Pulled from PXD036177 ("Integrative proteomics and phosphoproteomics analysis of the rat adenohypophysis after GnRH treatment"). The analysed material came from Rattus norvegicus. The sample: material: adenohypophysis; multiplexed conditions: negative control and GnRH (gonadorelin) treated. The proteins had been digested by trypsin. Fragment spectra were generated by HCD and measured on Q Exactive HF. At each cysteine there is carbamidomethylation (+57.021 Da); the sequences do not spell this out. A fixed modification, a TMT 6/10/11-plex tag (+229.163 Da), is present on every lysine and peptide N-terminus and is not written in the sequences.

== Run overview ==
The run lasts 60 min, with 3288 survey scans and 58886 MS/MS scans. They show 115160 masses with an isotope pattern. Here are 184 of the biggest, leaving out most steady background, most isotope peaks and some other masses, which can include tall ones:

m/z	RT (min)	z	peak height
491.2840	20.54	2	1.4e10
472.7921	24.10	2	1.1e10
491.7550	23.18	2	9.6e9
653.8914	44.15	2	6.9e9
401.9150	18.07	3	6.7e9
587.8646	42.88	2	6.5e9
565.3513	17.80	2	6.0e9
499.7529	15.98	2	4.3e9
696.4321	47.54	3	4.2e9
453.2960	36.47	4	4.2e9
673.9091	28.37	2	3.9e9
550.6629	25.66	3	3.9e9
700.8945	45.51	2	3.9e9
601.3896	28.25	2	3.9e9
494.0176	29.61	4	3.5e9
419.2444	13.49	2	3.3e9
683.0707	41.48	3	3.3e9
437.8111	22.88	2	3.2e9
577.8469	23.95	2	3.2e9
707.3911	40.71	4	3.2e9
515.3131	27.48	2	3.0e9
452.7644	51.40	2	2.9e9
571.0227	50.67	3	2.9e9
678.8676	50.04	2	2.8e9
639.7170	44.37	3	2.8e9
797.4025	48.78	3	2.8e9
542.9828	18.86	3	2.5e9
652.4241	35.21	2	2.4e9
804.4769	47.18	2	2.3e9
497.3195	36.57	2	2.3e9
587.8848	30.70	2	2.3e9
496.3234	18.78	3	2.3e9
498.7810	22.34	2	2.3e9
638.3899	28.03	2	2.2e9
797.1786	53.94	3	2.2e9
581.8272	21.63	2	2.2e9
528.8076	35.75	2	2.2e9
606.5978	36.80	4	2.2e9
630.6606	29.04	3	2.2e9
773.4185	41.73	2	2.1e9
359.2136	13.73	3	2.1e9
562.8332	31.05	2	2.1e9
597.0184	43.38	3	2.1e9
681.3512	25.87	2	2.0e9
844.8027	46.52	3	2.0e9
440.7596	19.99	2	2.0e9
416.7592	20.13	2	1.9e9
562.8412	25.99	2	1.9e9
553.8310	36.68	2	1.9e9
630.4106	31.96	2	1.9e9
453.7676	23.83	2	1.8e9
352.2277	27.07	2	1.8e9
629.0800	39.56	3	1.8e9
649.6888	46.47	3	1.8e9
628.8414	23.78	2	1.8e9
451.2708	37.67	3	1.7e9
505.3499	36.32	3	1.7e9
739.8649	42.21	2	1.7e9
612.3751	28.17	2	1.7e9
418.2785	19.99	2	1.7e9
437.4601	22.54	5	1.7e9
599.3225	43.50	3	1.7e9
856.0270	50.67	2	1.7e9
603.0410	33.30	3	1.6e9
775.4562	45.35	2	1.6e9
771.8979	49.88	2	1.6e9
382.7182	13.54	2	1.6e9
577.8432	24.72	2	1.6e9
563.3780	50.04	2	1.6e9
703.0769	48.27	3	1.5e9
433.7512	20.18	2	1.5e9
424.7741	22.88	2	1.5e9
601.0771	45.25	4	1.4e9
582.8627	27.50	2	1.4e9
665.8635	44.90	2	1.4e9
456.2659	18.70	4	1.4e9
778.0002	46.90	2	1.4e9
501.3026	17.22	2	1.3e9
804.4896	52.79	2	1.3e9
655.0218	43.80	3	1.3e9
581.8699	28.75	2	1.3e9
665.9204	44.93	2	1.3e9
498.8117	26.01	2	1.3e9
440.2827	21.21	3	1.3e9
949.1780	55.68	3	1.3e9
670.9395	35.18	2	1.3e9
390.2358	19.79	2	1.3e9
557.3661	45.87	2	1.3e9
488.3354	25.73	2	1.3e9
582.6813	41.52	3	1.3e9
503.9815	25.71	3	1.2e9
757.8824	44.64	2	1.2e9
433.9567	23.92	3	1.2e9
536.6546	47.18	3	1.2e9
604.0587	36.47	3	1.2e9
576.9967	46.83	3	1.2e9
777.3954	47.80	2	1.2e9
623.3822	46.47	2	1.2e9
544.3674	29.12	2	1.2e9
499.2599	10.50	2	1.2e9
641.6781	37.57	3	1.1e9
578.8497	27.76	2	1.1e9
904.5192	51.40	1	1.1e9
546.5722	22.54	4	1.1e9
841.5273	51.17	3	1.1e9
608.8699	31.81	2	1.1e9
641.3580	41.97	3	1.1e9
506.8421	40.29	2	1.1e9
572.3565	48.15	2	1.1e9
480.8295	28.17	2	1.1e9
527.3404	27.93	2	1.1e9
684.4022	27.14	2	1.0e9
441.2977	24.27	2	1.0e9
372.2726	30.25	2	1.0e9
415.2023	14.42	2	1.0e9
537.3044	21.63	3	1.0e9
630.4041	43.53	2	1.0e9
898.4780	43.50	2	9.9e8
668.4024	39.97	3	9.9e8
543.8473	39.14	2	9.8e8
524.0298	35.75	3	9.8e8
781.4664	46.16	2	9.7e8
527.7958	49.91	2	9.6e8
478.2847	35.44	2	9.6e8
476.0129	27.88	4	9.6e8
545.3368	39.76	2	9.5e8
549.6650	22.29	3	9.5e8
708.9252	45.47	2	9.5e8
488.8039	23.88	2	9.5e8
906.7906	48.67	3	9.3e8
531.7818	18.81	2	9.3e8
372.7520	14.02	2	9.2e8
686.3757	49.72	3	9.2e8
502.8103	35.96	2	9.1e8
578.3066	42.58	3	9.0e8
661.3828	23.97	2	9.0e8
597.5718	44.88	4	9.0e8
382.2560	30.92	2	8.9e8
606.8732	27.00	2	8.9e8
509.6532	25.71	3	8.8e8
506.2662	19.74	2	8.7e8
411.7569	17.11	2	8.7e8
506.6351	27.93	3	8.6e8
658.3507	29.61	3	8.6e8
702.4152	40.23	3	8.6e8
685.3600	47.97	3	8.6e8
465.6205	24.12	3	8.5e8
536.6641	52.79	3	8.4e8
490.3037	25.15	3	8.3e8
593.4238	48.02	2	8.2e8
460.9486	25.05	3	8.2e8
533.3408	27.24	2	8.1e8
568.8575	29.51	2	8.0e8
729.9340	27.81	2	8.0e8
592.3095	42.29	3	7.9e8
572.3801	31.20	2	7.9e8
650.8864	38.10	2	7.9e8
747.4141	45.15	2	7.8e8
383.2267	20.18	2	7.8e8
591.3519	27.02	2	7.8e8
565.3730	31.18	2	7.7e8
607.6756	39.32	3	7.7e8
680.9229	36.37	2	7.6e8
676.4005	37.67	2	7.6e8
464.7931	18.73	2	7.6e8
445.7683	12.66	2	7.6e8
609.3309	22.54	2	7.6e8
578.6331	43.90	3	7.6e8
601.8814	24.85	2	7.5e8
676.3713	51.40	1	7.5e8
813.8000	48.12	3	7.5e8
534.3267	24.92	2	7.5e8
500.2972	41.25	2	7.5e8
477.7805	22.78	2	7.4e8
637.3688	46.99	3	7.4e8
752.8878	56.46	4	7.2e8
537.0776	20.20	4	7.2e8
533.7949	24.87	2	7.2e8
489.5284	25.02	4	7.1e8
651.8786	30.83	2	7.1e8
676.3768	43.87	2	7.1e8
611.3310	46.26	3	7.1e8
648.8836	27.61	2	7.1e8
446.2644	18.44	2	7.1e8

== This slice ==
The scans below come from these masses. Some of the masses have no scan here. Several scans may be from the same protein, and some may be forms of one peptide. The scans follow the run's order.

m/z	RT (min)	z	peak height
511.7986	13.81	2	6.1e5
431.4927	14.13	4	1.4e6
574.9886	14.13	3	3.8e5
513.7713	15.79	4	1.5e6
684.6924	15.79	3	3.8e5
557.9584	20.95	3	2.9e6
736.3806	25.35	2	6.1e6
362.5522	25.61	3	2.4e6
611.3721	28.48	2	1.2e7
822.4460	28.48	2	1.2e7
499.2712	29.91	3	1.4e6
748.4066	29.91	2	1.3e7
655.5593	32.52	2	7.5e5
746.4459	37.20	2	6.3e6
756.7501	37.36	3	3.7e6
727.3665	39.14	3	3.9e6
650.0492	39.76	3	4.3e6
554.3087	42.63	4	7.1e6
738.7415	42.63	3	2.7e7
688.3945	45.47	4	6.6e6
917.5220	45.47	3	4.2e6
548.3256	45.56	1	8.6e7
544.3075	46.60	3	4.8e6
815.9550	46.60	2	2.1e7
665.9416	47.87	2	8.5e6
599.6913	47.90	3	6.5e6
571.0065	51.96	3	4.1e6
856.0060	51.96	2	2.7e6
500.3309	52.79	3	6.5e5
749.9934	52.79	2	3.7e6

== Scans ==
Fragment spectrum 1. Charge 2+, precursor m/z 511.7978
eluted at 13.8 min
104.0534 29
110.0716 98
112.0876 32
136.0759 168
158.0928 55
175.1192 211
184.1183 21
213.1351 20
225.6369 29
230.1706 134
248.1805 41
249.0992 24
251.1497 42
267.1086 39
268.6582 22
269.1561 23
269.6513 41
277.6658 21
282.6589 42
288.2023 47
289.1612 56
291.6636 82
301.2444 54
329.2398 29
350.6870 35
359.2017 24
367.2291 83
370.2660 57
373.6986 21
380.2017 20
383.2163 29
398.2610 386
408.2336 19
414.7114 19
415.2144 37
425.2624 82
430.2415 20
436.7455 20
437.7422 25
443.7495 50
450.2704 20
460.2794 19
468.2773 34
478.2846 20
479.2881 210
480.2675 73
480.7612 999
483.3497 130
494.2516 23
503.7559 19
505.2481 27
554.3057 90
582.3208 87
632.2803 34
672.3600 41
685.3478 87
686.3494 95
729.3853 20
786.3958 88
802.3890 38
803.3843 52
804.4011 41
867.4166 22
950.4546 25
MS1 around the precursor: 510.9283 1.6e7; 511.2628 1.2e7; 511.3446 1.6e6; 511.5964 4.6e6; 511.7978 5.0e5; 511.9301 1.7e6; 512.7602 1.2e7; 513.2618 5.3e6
Candidate: YSIASPR
Assignment confidence: possible, 55%
Competing matches: none close
Ion assignments:
112.0876  imm(R-NH3)
136.0759  imm(Y)
158.0928  y1-NH3
175.1192  y1
230.1706  cleaved tag
359.2017  y3
430.2415  y4
480.2675  b2
Looks chimeric with: HTNYTMEHIR (3+, m/z 510.93): y2 288.2023, y3 425.2624, b2 468.2773, y4 554.3057, b3 582.3208, y5 685.3478, y6 786.3958

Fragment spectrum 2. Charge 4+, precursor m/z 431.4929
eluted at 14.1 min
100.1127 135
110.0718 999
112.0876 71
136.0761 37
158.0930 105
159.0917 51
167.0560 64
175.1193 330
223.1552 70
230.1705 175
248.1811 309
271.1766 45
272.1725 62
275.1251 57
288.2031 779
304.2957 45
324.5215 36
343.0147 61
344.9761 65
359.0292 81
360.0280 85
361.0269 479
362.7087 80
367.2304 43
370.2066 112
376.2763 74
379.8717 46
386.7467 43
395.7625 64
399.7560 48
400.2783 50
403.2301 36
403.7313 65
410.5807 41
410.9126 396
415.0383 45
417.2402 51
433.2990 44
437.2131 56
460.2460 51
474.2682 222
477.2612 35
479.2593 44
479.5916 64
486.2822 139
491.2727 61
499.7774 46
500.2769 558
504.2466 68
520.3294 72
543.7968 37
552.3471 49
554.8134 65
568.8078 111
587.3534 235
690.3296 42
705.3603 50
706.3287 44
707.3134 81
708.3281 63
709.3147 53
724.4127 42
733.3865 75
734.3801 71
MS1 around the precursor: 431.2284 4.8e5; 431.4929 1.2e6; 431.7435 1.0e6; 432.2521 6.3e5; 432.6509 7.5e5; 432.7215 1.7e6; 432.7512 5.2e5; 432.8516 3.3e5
Candidate: KCDHHIADLR
Assignment confidence: confident, 99%
Competing matches: none close
Ion assignments:
110.0718  imm(H)
112.0876  imm(R-NH3)
158.0930  y1-NH3
175.1193  y1
230.1705  cleaved tag
271.1766  y2-NH3
275.1251  int HH
288.2031  y2
362.7087  y6^2
403.2301  y3
417.2402  b6^3
437.2131  int HIAD
474.2682  y4
479.2593  b8^3
479.5916  b8^3 isotope
491.2727  b4-H2O^2
500.2769  b4^2
568.8078  b5^2
587.3534  y5
724.4127  y6

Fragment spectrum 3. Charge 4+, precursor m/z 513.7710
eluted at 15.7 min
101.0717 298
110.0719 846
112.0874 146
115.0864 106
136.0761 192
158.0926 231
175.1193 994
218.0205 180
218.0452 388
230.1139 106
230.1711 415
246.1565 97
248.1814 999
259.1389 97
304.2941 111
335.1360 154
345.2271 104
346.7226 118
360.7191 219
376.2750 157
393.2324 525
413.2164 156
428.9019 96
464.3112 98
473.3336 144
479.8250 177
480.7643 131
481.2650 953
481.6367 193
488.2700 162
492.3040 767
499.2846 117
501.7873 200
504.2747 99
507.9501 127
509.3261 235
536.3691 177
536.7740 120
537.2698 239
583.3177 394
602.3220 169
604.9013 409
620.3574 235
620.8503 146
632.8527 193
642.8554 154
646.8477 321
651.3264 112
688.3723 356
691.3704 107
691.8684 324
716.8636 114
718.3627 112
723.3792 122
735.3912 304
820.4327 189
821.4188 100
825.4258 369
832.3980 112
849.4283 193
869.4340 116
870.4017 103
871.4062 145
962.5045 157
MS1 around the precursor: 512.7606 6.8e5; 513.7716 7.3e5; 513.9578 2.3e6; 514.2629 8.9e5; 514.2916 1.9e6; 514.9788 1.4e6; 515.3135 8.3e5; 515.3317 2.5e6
Candidate: YVQDNLQHHSQQVAR
Assignment confidence: confident, 99%
Competing matches: none close
Ion assignments:
101.0717  imm(Q)
110.0719  imm(H)
112.0874  imm(R-NH3)
136.0761  imm(Y)
158.0926  y1-NH3
175.1193  y1
230.1711  cleaved tag
246.1565  y2
345.2271  y3
393.2324  b1
413.2164  y7^2
464.3112  a2
492.3040  b2
536.7740  y9-H2O^2
537.2698  y9-NH3^2
602.3220  y10^2
620.3574  b3
688.3723  y6
716.8636  y12^2
718.3627  b4-NH3
735.3912  b4
821.4188  y14-H2O^2
825.4258  y7
832.3980  b5-NH3
849.4283  b5
962.5045  b6

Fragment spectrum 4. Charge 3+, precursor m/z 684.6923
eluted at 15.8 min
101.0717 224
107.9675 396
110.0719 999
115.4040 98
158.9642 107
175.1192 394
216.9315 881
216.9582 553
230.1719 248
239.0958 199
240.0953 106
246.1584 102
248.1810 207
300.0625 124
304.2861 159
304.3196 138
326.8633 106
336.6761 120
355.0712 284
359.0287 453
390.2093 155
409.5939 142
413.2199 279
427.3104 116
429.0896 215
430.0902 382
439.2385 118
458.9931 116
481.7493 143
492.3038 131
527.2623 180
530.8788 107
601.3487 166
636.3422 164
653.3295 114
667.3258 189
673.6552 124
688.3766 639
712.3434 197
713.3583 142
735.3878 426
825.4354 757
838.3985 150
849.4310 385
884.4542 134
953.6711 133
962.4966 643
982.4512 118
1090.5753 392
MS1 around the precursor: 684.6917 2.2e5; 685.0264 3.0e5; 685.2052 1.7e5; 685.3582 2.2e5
Same neutral mass as scan 3, at another charge and at about the same time. Shared peaks include scan 3's b2, b4, b5, y1, y2, y6, y7 and y7^2.
Candidate: YVQDNLQHHSQQVAR
Assignment confidence: confident, 99%
Competing matches: none close
Ion assignments:
101.0717  imm(Q)
110.0719  imm(H)
175.1192  y1
230.1719  cleaved tag
246.1584  y2
413.2199  y7^2
481.7493  y8^2
492.3038  b2
601.3487  y5
688.3766  y6
735.3878  b4
825.4354  y7
849.4310  b5
1090.5753  b7

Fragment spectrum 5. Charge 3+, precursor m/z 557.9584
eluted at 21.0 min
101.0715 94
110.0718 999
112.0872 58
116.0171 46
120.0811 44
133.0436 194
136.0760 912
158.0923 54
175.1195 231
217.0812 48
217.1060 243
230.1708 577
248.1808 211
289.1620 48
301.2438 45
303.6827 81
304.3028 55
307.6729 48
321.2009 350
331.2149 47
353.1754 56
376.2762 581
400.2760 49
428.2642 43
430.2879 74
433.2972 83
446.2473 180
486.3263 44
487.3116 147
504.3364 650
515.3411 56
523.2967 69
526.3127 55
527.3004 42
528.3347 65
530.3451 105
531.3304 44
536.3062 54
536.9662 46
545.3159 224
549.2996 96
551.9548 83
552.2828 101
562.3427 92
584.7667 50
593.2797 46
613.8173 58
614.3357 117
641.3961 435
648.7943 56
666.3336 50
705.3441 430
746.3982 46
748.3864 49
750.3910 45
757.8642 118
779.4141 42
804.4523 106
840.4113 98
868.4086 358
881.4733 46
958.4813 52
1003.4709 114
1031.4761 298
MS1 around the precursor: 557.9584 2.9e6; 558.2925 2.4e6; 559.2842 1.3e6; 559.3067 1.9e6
Candidate: TDVCYYHQK
Assignment confidence: confident, 99%
Competing matches: none close
Ion assignments:
101.0715  imm(Q)
110.0718  imm(H)
133.0436  imm(C(cam))
136.0760  imm(Y)
230.1708  cleaved tag
321.2009  y3^2
331.2149  b1
376.2762  y1
446.2473  b2
486.3263  y2-H2O
487.3116  y2-NH3
504.3364  y2
527.3004  b3-H2O
545.3159  b3
551.9548  prec-H2O^3
552.2828  prec-NH3^3
584.7667  b7^2
613.8173  y7^2
641.3961  y3
648.7943  b8^2
705.3441  b4
804.4523  y4
840.4113  a5
868.4086  b5
1003.4709  a6
1031.4761  b6

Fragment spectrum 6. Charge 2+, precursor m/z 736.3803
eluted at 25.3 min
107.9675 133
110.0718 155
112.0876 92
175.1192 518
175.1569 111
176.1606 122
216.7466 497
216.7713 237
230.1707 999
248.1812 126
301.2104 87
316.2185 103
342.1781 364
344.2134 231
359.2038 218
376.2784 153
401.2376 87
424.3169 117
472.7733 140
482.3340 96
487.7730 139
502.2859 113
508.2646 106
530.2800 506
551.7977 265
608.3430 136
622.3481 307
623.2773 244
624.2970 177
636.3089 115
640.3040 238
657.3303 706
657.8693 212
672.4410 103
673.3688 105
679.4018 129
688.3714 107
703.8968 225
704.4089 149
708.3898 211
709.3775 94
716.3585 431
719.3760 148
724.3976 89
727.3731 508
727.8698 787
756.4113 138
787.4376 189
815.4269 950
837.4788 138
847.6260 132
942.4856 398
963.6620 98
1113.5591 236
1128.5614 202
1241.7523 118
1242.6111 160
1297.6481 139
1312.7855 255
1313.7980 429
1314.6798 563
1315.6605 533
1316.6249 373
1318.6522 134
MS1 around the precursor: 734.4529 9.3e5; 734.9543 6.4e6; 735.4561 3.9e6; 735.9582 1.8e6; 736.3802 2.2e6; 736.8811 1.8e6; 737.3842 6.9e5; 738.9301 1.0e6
Candidate: NGEWVPSNPSR
Assignment confidence: confident, 99%
Competing matches: none close
Ion assignments:
112.0876  imm(R-NH3)
175.1192  y1
230.1707  cleaved tag
316.2185  a1
342.1781  y3-NH3
344.2134  b1
359.2038  y3
401.2376  b2
502.2859  a3
530.2800  b3
640.3040  y6-NH3
657.3303  y6
716.3585  b4
727.3731  prec-H2O^2
727.8698  prec-NH3^2
756.4113  y7
787.4376  a5
815.4269  b5
942.4856  y8
1113.5591  b8
1128.5614  y10
1297.6481  b10

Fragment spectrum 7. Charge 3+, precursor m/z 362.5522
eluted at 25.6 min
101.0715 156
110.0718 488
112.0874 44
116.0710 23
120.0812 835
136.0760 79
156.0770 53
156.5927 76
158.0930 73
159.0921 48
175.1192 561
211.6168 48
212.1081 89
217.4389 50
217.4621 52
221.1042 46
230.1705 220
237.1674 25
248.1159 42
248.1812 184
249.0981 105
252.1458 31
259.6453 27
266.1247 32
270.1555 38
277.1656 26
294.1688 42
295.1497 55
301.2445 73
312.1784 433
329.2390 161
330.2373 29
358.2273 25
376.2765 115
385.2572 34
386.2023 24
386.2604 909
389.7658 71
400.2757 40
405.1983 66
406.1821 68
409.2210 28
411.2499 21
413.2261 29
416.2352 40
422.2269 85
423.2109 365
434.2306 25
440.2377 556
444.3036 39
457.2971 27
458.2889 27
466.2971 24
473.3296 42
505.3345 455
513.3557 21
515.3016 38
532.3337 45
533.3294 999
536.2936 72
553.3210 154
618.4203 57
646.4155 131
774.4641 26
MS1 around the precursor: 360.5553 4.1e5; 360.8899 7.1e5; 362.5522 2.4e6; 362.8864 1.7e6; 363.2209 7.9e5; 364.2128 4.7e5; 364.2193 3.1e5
Candidate: VGFLQHR
Assignment confidence: confident, 99%
Competing matches: none close
Ion assignments:
101.0715  imm(Q)
110.0718  imm(H)
112.0874  imm(R-NH3)
120.0812  imm(F)
156.5927  y2^2
158.0930  y1-NH3
175.1192  y1
212.1081  y3-NH3^2
230.1705  cleaved tag
266.1247  int QH
277.1656  y4^2
294.1688  y2-H2O
295.1497  y2-NH3
301.2445  a1
312.1784  y2
329.2390  b1
386.2604  b2
422.2269  y3-H2O
423.2109  y3-NH3
440.2377  y3
505.3345  a3
533.3294  b3
536.2936  y4-NH3
553.3210  y4
618.4203  a4
646.4155  b4

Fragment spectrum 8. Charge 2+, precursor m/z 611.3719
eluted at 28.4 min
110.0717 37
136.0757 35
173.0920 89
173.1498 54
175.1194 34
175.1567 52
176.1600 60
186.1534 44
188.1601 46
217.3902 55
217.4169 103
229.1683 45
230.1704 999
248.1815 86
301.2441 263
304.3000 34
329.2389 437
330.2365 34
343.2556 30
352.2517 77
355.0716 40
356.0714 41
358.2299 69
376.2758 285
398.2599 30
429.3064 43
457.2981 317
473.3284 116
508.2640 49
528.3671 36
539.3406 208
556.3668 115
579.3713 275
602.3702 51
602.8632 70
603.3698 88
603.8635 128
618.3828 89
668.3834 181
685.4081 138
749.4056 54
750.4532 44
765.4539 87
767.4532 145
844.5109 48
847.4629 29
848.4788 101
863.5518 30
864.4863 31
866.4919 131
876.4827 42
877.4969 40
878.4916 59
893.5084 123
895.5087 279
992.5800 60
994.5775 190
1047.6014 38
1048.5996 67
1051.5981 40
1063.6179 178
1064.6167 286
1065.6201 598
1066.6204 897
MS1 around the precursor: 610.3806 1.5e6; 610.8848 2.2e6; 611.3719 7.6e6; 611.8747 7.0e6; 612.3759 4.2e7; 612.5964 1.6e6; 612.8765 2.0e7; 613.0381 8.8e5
Candidate: VQFGANK
Assignment confidence: confident, 99%
Competing matches: none close
Ion assignments:
230.1704  cleaved tag
301.2441  a1
329.2389  b1
376.2758  y1
429.3064  a2
457.2981  b2
602.3702  prec-H2O^2
602.8632  prec-NH3^2
603.3698  prec-NH3^2 isotope
618.3828  y4
765.4539  y5
876.4827  y6-NH3
893.5084  y6

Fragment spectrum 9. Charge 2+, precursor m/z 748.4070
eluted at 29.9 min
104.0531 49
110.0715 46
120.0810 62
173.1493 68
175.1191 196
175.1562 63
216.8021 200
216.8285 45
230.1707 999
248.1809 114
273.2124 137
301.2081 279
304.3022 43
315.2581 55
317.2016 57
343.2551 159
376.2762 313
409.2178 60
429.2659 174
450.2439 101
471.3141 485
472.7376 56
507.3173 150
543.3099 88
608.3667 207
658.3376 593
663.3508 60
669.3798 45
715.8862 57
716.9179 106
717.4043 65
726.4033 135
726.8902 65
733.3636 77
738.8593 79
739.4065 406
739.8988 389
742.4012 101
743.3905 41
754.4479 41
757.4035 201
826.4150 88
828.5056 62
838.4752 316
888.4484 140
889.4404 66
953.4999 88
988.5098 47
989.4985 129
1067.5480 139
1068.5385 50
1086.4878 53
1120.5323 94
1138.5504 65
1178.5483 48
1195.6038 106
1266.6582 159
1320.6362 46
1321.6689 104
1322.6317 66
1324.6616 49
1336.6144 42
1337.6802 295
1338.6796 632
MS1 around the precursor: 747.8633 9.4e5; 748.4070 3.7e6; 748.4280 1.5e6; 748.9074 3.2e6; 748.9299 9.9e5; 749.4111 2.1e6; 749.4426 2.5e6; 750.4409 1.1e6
Candidate: AQNDVMTMK
Assignment confidence: confident, 99%
Competing matches: none close
Ion assignments:
104.0531  imm(M)
230.1707  cleaved tag
273.2124  a1
301.2081  b1
376.2762  y1
429.2659  b2
507.3173  y2
543.3099  b3
608.3667  y3
658.3376  b4
739.4065  y4
739.8988  prec-NH3^2
757.4035  b5
838.4752  y5
888.4484  b6
953.4999  y6
989.4985  b7
1067.5480  y7
1120.5323  b8
1195.6038  y8

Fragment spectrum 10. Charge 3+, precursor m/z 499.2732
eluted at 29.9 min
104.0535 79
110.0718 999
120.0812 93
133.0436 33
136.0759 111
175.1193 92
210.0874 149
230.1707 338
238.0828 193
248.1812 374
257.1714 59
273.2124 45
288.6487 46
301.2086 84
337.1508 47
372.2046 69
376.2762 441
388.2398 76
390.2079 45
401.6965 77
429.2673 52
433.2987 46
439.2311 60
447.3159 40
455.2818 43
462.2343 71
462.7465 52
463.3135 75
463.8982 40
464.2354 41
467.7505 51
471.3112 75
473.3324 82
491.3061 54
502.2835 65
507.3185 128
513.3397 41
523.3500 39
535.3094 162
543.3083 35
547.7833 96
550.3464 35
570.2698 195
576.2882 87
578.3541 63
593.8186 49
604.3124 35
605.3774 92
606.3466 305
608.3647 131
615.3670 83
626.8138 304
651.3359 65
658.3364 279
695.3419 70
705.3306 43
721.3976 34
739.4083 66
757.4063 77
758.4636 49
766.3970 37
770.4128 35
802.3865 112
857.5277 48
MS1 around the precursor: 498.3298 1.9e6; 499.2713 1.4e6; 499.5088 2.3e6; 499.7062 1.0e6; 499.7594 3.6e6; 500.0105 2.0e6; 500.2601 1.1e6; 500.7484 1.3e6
The same neutral mass as scan 9, at another charge and at about the same time. The peaks in common include that scan's b2, b3, b4, b5, y1, y2, y3 and y4.
Candidate: AQNDVMTMK
Assignment confidence: confident, 99%
Competing matches: none close
Ion assignments:
104.0535  imm(M)
230.1707  cleaved tag
273.2124  a1
301.2086  b1
376.2762  y1
429.2673  b2
507.3185  y2
543.3083  b3
608.3647  y3
658.3364  b4
721.3976  y4-H2O
739.4083  y4
757.4063  b5

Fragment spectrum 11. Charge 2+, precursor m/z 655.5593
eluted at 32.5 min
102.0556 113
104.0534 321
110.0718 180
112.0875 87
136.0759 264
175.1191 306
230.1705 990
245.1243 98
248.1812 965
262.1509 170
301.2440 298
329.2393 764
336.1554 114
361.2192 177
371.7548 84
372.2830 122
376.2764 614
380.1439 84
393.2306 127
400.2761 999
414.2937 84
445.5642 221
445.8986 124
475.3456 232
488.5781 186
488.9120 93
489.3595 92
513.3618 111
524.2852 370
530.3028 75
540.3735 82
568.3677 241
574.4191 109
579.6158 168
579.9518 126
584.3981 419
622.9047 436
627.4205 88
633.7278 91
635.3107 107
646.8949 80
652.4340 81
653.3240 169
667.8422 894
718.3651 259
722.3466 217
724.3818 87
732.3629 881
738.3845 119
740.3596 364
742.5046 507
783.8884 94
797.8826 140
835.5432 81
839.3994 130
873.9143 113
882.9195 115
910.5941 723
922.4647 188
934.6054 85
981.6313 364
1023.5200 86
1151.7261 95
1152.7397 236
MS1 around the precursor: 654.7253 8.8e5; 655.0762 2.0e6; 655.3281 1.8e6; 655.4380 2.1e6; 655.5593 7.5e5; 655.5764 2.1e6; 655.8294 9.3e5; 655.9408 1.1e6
Candidate: none found

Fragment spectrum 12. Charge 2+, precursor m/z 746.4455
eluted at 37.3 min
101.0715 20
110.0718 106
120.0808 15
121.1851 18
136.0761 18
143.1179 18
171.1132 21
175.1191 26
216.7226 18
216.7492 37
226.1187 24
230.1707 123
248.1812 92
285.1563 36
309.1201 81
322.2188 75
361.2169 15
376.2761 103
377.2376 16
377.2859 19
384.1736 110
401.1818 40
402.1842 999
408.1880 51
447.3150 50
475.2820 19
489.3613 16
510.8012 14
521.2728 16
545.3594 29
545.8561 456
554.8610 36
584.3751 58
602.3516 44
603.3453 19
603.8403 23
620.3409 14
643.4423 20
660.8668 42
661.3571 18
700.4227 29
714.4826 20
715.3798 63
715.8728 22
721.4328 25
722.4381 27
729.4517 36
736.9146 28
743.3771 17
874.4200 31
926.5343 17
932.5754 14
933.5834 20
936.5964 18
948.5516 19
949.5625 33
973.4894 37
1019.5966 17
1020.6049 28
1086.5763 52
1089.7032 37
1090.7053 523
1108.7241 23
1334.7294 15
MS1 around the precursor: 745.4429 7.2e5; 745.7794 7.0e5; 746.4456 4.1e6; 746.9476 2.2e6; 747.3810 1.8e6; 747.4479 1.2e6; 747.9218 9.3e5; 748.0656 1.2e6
Candidate: unidentified

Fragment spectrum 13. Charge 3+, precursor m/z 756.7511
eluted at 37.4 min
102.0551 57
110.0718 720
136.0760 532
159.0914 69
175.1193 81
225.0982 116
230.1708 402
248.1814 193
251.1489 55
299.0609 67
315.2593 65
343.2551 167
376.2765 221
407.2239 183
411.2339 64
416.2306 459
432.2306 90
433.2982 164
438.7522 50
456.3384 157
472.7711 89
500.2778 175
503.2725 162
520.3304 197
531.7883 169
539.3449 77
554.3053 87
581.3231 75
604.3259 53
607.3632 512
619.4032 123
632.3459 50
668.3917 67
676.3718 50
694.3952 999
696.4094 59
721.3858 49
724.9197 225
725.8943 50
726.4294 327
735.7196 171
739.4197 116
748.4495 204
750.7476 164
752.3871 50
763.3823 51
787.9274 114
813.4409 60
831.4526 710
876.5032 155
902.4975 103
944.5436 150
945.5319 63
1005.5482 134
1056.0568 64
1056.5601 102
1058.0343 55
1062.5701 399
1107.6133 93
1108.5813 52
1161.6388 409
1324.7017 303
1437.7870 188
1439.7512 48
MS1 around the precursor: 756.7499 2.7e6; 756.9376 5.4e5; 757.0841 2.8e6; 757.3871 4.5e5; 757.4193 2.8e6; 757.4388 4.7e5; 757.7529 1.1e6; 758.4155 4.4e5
Candidate: IIYEQEGVYIHSSSGK
Assignment confidence: confident, 99%
Competing matches: none close
Ion assignments:
102.0551  imm(E)
110.0718  imm(H)
136.0760  imm(Y)
225.0982  int HS
230.1708  cleaved tag
251.1489  int IH
315.2593  a1
343.2551  b1
376.2765  y1
407.2239  y6-H2O^2
416.2306  y6^2
433.2982  y2
456.3384  b2
472.7711  y7^2
520.3304  y3
554.3053  y8^2
607.3632  y4
619.4032  b3
632.3459  y10^2
694.3952  y5
748.4495  b4
750.7476  prec-H2O^3
752.3871  y12-NH3^2
787.9274  b11^2
813.4409  y6-H2O
831.4526  y6
876.5032  b5
944.5436  y7
1005.5482  b6
1062.5701  b7
1161.6388  b8
1324.7017  b9
1437.7870  b10

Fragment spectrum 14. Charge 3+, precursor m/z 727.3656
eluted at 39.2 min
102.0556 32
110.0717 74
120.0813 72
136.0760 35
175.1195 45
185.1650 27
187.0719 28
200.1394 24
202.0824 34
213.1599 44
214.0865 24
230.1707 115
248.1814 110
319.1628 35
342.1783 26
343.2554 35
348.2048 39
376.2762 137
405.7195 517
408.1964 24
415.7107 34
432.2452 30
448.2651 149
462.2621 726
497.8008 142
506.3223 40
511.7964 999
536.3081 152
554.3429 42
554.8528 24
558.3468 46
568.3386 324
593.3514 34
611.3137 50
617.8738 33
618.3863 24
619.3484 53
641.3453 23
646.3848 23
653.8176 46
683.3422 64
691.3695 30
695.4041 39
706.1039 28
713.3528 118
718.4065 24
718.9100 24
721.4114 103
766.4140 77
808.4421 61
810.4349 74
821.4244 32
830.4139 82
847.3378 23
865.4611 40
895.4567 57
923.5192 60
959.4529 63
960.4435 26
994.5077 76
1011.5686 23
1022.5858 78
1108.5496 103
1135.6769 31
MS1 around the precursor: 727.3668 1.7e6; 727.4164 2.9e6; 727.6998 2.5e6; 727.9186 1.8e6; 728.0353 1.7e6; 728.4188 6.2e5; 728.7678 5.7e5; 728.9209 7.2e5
Candidate: IYSQSGENIEFM[Oxidation]CK
Assignment confidence: confident, 99%
Competing matches: none close
Ion assignments:
102.0556  imm(E)
120.0813  imm(F)
136.0760  imm(Y)
230.1707  cleaved tag
342.1783  y3^2
343.2554  b1
376.2762  y1
415.7107  y4^2
506.3223  b2
536.3081  y2
593.3514  b3
619.3484  y3-CH4SO
683.3422  y3
721.4114  b4
766.4140  y4-CH4SO
808.4421  b5
830.4139  y4
865.4611  b6
895.4567  y5-CH4SO
959.4529  y5
994.5077  b7
1108.5496  b8

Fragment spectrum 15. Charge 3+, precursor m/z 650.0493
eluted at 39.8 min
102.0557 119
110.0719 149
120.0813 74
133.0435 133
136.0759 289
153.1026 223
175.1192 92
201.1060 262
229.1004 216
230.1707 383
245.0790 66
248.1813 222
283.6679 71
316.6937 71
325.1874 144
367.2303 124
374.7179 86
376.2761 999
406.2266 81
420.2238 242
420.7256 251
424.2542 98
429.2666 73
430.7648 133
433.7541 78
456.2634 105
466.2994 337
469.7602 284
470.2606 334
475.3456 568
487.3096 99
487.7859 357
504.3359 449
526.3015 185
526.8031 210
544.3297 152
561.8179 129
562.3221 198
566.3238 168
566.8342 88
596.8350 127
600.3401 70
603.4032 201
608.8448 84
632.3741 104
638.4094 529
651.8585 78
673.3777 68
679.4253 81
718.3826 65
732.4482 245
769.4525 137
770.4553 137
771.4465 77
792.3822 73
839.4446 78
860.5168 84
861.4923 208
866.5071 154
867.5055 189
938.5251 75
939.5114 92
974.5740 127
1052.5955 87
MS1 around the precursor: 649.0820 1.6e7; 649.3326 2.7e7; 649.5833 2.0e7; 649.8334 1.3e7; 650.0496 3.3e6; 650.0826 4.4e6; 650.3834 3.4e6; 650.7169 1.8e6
Candidate: HVPSPLNLEEVQK
Assignment confidence: confident, 99%
Competing matches: none close
Ion assignments:
102.0557  imm(E)
110.0719  imm(H)
230.1707  cleaved tag
316.6937  b4-H2O^2
325.1874  int PLN
367.2303  b1
376.2761  y1
430.7648  b6^2
466.2994  b2
470.2606  int LNLE
487.3096  y2-NH3
487.7859  b7^2
504.3359  y2
544.3297  b8^2
600.3401  b9-NH3^2
603.4032  y3
608.8448  b9^2
632.3741  b4-H2O
673.3777  b10^2
732.4482  y4
860.5168  b6
861.4923  y5
974.5740  b7
Looks chimeric with: QAHLCVLASNCDEPMYVK (4+, m/z 649.08): b2 429.2666, y2 475.3456, b3 566.3238, y3 638.4094, y4 769.4525, b5 839.4446, y5 866.5071

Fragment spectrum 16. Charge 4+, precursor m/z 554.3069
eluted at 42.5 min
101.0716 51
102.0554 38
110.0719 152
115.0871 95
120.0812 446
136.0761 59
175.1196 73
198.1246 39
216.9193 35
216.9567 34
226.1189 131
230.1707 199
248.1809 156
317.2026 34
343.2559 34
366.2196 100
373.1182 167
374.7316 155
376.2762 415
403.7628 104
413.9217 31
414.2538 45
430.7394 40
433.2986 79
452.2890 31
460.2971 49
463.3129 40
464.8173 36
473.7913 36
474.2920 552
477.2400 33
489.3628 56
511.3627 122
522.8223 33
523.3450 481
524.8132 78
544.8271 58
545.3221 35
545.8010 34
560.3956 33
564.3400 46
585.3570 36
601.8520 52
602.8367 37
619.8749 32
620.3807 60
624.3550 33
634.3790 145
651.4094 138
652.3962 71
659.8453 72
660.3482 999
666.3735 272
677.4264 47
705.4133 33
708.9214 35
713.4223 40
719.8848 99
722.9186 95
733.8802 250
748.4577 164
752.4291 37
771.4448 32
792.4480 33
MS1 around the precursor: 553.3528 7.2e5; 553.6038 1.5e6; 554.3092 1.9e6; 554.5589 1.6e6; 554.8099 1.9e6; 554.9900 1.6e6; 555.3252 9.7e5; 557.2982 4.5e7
Candidate: CSLKPCDFPQFK
Assignment confidence: confident, 99%
Competing matches: none close
Ion assignments:
101.0716  imm(Q)
120.0812  imm(F)
198.1246  int PQ-CO
226.1189  int PQ
230.1707  cleaved tag
366.2196  y4-NH3^2
373.1182  int PCD
374.7316  y4^2
376.2762  y1
474.2920  b4^2
477.2400  b2
522.8223  b5^2
523.3450  y2
602.8367  b6^2
634.3790  y3-NH3
651.4094  y3
660.3482  b7^2
733.8802  b8^2
748.4577  y4

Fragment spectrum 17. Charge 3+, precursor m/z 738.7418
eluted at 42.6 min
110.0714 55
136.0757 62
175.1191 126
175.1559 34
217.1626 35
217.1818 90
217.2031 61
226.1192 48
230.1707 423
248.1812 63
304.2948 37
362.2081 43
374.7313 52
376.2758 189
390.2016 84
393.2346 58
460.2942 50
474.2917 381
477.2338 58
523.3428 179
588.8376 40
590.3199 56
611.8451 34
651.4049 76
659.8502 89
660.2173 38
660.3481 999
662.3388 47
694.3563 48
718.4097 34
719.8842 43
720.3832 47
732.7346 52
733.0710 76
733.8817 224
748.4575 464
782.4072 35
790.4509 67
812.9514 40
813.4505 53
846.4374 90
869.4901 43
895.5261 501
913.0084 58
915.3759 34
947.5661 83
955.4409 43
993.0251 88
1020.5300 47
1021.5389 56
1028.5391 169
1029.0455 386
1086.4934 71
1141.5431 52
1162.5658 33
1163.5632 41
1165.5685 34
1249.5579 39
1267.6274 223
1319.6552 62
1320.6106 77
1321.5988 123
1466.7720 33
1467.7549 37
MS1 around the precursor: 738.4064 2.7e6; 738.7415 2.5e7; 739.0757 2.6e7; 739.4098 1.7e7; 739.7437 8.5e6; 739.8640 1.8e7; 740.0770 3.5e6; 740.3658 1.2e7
Same neutral mass as scan 16, at another charge and at about the same time. The peaks in common include scan 16's b4^2, b7^2, b8^2, y1, y2, y3, y4 and y4^2.
Candidate: CSLKPCDFPQFK
Assignment confidence: confident, 99%
Competing matches: none close
Ion assignments:
226.1192  int PQ
230.1707  cleaved tag
362.2081  a1
374.7313  y4^2
376.2758  y1
390.2016  b1
474.2917  b4^2
477.2338  b2
523.3428  y2
590.3199  b3
651.4049  y3
660.3481  b7^2
732.7346  prec-H2O^3
733.0710  prec-NH3^3
733.8817  b8^2
748.4575  y4
782.4072  b9^2
812.9514  y9^2
813.4505  y9^2 isotope
846.4374  b10^2
869.4901  y10^2
895.5261  y5
913.0084  y11^2
1267.6274  y8

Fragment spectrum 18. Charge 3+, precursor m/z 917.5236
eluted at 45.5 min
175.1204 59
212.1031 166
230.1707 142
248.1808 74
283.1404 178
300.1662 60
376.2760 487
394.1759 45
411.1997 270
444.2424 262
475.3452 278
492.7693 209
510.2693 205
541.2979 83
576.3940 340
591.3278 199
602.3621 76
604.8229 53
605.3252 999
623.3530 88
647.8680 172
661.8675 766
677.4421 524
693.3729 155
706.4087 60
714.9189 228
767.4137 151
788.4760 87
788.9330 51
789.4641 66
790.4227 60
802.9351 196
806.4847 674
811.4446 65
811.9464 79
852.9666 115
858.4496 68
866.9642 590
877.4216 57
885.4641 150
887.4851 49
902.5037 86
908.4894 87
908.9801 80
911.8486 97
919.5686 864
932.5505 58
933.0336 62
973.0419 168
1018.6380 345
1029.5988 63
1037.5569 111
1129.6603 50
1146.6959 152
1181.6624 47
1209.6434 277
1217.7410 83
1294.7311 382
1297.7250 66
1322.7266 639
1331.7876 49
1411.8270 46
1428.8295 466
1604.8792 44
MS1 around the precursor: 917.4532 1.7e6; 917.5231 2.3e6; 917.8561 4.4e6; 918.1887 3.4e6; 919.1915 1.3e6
Candidate: RFCPPPPQIPNAQVIETTVK
Assignment confidence: confident, 99%
Competing matches: none close
Ion assignments:
212.1031  int PN
230.1707  cleaved tag
283.1404  int PNA
376.2760  y1
411.1997  int PNAQ
444.2424  b5^2
475.3452  y2
492.7693  b6^2
510.2693  int PNAQV
541.2979  b7^2
576.3940  y3
605.3252  b8^2
623.3530  int PNAQVI
661.8675  b9^2
677.4421  y4
693.3729  b3
706.4087  y11-NH3^2
714.9189  y11^2
767.4137  b11^2
788.4760  y5-H2O
789.4641  y5-NH3
790.4227  b4
802.9351  b12^2
806.4847  y5
858.4496  b13-NH3^2
866.9642  b13^2
887.4851  b5
911.8486  prec-NH3^3
919.5686  y6
932.5505  y15^2
973.0419  b15^2
1018.6380  y7
1029.5988  y17^2
1037.5569  b16^2
1129.6603  y8-NH3
1146.6959  y8
1209.6434  b8
1217.7410  y9
1294.7311  a9
1322.7266  b9
1331.7876  y10
1428.8295  y11

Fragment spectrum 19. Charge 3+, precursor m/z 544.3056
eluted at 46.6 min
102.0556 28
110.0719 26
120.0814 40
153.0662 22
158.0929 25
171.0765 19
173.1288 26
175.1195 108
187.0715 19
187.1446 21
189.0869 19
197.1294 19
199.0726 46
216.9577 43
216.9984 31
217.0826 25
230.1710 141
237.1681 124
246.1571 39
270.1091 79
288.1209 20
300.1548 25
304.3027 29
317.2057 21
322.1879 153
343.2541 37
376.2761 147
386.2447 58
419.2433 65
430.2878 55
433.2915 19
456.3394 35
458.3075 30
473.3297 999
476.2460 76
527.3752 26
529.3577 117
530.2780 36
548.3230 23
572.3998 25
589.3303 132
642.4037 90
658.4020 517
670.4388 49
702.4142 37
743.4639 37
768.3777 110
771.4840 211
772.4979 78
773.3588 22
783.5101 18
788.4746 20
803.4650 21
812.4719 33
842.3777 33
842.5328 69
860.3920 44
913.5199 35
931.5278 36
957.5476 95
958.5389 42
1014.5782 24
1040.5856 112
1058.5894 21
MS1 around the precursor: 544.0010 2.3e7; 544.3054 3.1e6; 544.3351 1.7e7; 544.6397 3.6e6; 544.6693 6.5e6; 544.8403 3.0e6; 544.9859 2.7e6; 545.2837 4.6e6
Candidate: ANDQDSLISGILR
Assignment confidence: probable, 90%
Competing matches: none close
Ion assignments:
158.0929  y1-NH3
175.1195  y1
230.1710  cleaved tag
458.3075  y4
530.2780  b3
773.3588  b5
842.3777  b6-H2O
860.3920  b6

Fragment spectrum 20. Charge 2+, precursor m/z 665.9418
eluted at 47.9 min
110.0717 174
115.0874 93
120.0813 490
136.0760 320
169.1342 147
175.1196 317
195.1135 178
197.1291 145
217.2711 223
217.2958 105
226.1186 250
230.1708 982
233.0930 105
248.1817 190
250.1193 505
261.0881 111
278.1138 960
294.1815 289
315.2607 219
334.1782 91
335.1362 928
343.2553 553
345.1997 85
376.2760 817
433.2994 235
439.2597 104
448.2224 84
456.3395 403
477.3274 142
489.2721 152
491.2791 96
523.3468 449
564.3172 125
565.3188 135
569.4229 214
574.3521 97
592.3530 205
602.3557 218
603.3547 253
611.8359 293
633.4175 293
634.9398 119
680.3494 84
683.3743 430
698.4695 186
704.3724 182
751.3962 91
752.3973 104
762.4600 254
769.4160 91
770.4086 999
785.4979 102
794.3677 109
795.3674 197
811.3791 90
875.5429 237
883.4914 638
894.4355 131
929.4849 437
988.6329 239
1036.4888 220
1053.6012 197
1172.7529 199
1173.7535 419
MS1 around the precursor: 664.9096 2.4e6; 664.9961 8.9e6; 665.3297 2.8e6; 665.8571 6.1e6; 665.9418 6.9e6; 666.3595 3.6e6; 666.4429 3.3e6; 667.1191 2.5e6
Candidate: LLIESLGK
Assignment confidence: confident, 99%
Competing matches: none close
Ion assignments:
230.1708  cleaved tag
315.2607  a1
343.2553  b1
376.2760  y1
433.2994  y2
456.3395  b2
569.4229  b3
633.4175  y4
698.4695  b4
762.4600  y5
785.4979  b5
875.5429  y6
988.6329  y7

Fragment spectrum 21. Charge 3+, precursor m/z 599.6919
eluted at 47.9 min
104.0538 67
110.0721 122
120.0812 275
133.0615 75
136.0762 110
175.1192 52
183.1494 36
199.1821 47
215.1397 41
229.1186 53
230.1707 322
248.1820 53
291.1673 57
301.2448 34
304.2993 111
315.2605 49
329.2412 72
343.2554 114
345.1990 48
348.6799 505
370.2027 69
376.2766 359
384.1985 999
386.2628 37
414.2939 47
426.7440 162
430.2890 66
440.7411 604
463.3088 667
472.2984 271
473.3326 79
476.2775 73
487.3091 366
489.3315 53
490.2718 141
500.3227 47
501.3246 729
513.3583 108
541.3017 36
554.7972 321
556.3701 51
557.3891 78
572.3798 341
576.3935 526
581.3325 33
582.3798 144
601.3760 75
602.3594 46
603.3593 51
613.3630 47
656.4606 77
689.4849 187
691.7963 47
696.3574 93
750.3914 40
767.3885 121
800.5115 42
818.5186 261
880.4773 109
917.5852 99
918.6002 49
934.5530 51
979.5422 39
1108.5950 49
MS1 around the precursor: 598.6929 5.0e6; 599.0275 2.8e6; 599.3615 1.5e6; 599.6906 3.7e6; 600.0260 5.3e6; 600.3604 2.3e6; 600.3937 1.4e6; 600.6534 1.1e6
Candidate: DVHDALVEIISK
Assignment confidence: confident, 99%
Competing matches: none close
Ion assignments:
110.0721  imm(H)
229.1186  int VE
230.1707  cleaved tag
291.1673  b3^2
345.1990  b1
348.6799  b4^2
376.2766  y1
384.1985  b5^2
440.7411  b6^2
463.3088  y2
490.2718  b7^2
554.7972  b8^2
576.3935  y3
581.3325  b3
689.4849  y4
696.3574  b4
767.3885  b5
800.5115  y5-H2O
818.5186  y5
880.4773  b6
917.5852  y6
979.5422  b7
1108.5950  b8

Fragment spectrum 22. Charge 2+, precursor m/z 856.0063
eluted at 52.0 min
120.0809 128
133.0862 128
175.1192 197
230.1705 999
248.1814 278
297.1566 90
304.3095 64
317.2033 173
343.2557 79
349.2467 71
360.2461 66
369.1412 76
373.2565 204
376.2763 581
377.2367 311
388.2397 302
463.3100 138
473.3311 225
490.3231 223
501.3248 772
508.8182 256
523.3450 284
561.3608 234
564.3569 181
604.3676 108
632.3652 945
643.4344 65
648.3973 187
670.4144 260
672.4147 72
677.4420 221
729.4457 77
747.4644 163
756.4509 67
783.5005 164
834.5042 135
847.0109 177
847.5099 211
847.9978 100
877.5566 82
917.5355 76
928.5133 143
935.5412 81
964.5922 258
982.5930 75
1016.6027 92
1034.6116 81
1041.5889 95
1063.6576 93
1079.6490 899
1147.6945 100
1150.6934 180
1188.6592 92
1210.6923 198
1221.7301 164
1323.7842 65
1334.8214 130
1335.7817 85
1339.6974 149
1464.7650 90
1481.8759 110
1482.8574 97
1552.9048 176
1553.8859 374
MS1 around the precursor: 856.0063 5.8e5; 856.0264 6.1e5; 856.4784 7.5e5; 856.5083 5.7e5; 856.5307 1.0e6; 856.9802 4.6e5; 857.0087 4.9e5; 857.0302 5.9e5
Candidate: SALMPAQLFFK
Assignment confidence: confident, 99%
Competing matches: none close
Ion assignments:
120.0809  imm(F)
230.1705  cleaved tag
297.1566  int PAQ
317.2033  b1
360.2461  a2
376.2763  y1
388.2397  b2
473.3311  a3
501.3248  b3
523.3450  y2
604.3676  a4
632.3652  b4
670.4144  y3
783.5005  y4
928.5133  b7
982.5930  y6
1041.5889  b8
1079.6490  y7
1188.6592  b9
1210.6923  y8
1323.7842  y9
Looks chimeric with: FLASVSTVLTSK (2+, m/z 856.03): y2 463.3100, b2 490.3231, b3 561.3608, y3 564.3569, b4 648.3973, y4 677.4420, b5 747.4644, y6 877.5566, b7 935.5412, y7 964.5922, b8 1034.6116, y8 1063.6576, b9 1147.6945, y9 1150.6934, y10 1221.7301, b11 1335.7817

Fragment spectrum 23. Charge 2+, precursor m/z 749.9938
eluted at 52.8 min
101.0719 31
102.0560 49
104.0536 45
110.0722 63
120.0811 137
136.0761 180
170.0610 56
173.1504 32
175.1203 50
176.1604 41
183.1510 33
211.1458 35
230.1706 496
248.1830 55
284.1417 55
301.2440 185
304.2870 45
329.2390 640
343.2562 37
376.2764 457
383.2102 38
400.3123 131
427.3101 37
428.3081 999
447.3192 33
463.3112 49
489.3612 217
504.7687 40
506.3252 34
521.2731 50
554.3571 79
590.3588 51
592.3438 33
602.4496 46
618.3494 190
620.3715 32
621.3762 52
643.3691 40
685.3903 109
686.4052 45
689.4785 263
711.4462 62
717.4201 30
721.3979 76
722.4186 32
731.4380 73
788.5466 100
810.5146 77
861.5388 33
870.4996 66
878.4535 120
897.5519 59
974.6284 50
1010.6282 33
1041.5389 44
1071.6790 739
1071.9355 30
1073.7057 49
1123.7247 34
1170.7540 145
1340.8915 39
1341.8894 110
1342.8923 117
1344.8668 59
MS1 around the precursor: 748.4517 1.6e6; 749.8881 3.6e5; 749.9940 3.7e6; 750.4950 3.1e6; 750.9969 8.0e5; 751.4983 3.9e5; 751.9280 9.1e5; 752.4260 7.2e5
Candidate: VVPWVSILK
Assignment confidence: confident, 99%
Competing matches: none close
Ion assignments:
230.1706  cleaved tag
284.1417  int PW
301.2440  a1
329.2390  b1
376.2764  y1
383.2102  int VPW
400.3123  a2
428.3081  b2
489.3612  y2
602.4496  y3
689.4785  y4
711.4462  b4
788.5466  y5
810.5146  b5
897.5519  b6
974.6284  y6
1010.6282  b7
1071.6790  y7
1123.7247  b8
1170.7540  y8

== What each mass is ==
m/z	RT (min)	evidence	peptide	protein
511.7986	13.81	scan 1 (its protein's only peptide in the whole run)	YSIASPR (uncertain)	Uncharacterized LOC134479028 (A0A8I6ADZ1), if the peptide is right (rests on one peptide)
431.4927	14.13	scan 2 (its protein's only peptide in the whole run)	KCDHHIADLR	Gas7 (rests on one peptide)
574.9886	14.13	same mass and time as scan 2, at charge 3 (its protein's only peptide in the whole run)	KCDHHIADLR	Gas7 (rests on one peptide)
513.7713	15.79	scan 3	YVQDNLQHHSQQVAR	Mtrr
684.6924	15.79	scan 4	YVQDNLQHHSQQVAR	Mtrr
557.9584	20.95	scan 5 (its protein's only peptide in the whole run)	TDVCYYHQK	St6gal1 (rests on one peptide)
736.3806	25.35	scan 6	NGEWVPSNPSR	Cfh
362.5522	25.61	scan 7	VGFLQHR	Mtrr
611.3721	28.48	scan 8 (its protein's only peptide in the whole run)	VQFGANK	Ube2q2 (rests on one peptide)
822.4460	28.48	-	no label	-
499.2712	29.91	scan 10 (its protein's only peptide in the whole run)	AQNDVMTMK	Bcap29 (rests on one peptide)
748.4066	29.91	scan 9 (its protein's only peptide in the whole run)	AQNDVMTMK	Bcap29 (rests on one peptide)
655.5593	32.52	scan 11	no label	-
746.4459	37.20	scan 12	no label	-
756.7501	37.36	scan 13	IIYEQEGVYIHSSSGK	Tbc1d15
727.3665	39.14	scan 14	IYSQSGENIEFM[Oxidation]CK	Cfh
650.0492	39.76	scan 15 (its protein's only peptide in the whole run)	HVPSPLNLEEVQK	Sgip1 (rests on one peptide)
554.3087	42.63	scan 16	CSLKPCDFPQFK	Cfh
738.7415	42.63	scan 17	CSLKPCDFPQFK	Cfh
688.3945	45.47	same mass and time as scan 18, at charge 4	RFCPPPPQIPNAQVIETTVK	Cfh
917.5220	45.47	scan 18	RFCPPPPQIPNAQVIETTVK	Cfh
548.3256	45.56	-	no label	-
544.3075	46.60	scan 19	ANDQDSLISGILR	Tbc1d15
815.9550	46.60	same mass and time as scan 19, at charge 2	ANDQDSLISGILR	Tbc1d15
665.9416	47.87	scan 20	LLIESLGK	Tbc1d15
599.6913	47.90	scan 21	DVHDALVEIISK	Mtrr
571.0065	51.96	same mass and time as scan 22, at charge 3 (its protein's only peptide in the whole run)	SALMPAQLFFK	Pik3c3 (rests on one peptide)
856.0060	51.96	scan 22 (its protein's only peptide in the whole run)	SALMPAQLFFK	Pik3c3 (rests on one peptide)
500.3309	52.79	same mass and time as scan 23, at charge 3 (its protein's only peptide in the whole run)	VVPWVSILK	Slc17a5 (rests on one peptide)
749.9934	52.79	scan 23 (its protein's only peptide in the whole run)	VVPWVSILK	Slc17a5 (rests on one peptide)

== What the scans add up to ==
- Scans 3, 4, 7 and 21: 3 peptides of Methionine synthase reductase (Mtrr, Q498R1). These scans cover residues 554-560, 626-640 and 661-672 of its 700 residues.
- Scans 6, 14, 16, 17 and 18: 4 peptides of Complement factor H (Cfh, Q91YB6). These scans cover residues 68-78, 320-331, 808-827 and 1196-1209 of its 1236 residues.
- Scans 13, 19 and 20: 3 peptides of TBC1 domain family, member 15 (Tbc1d15, F7EZ89). These scans cover residues 11-39 and 172-179 of its 688 residues.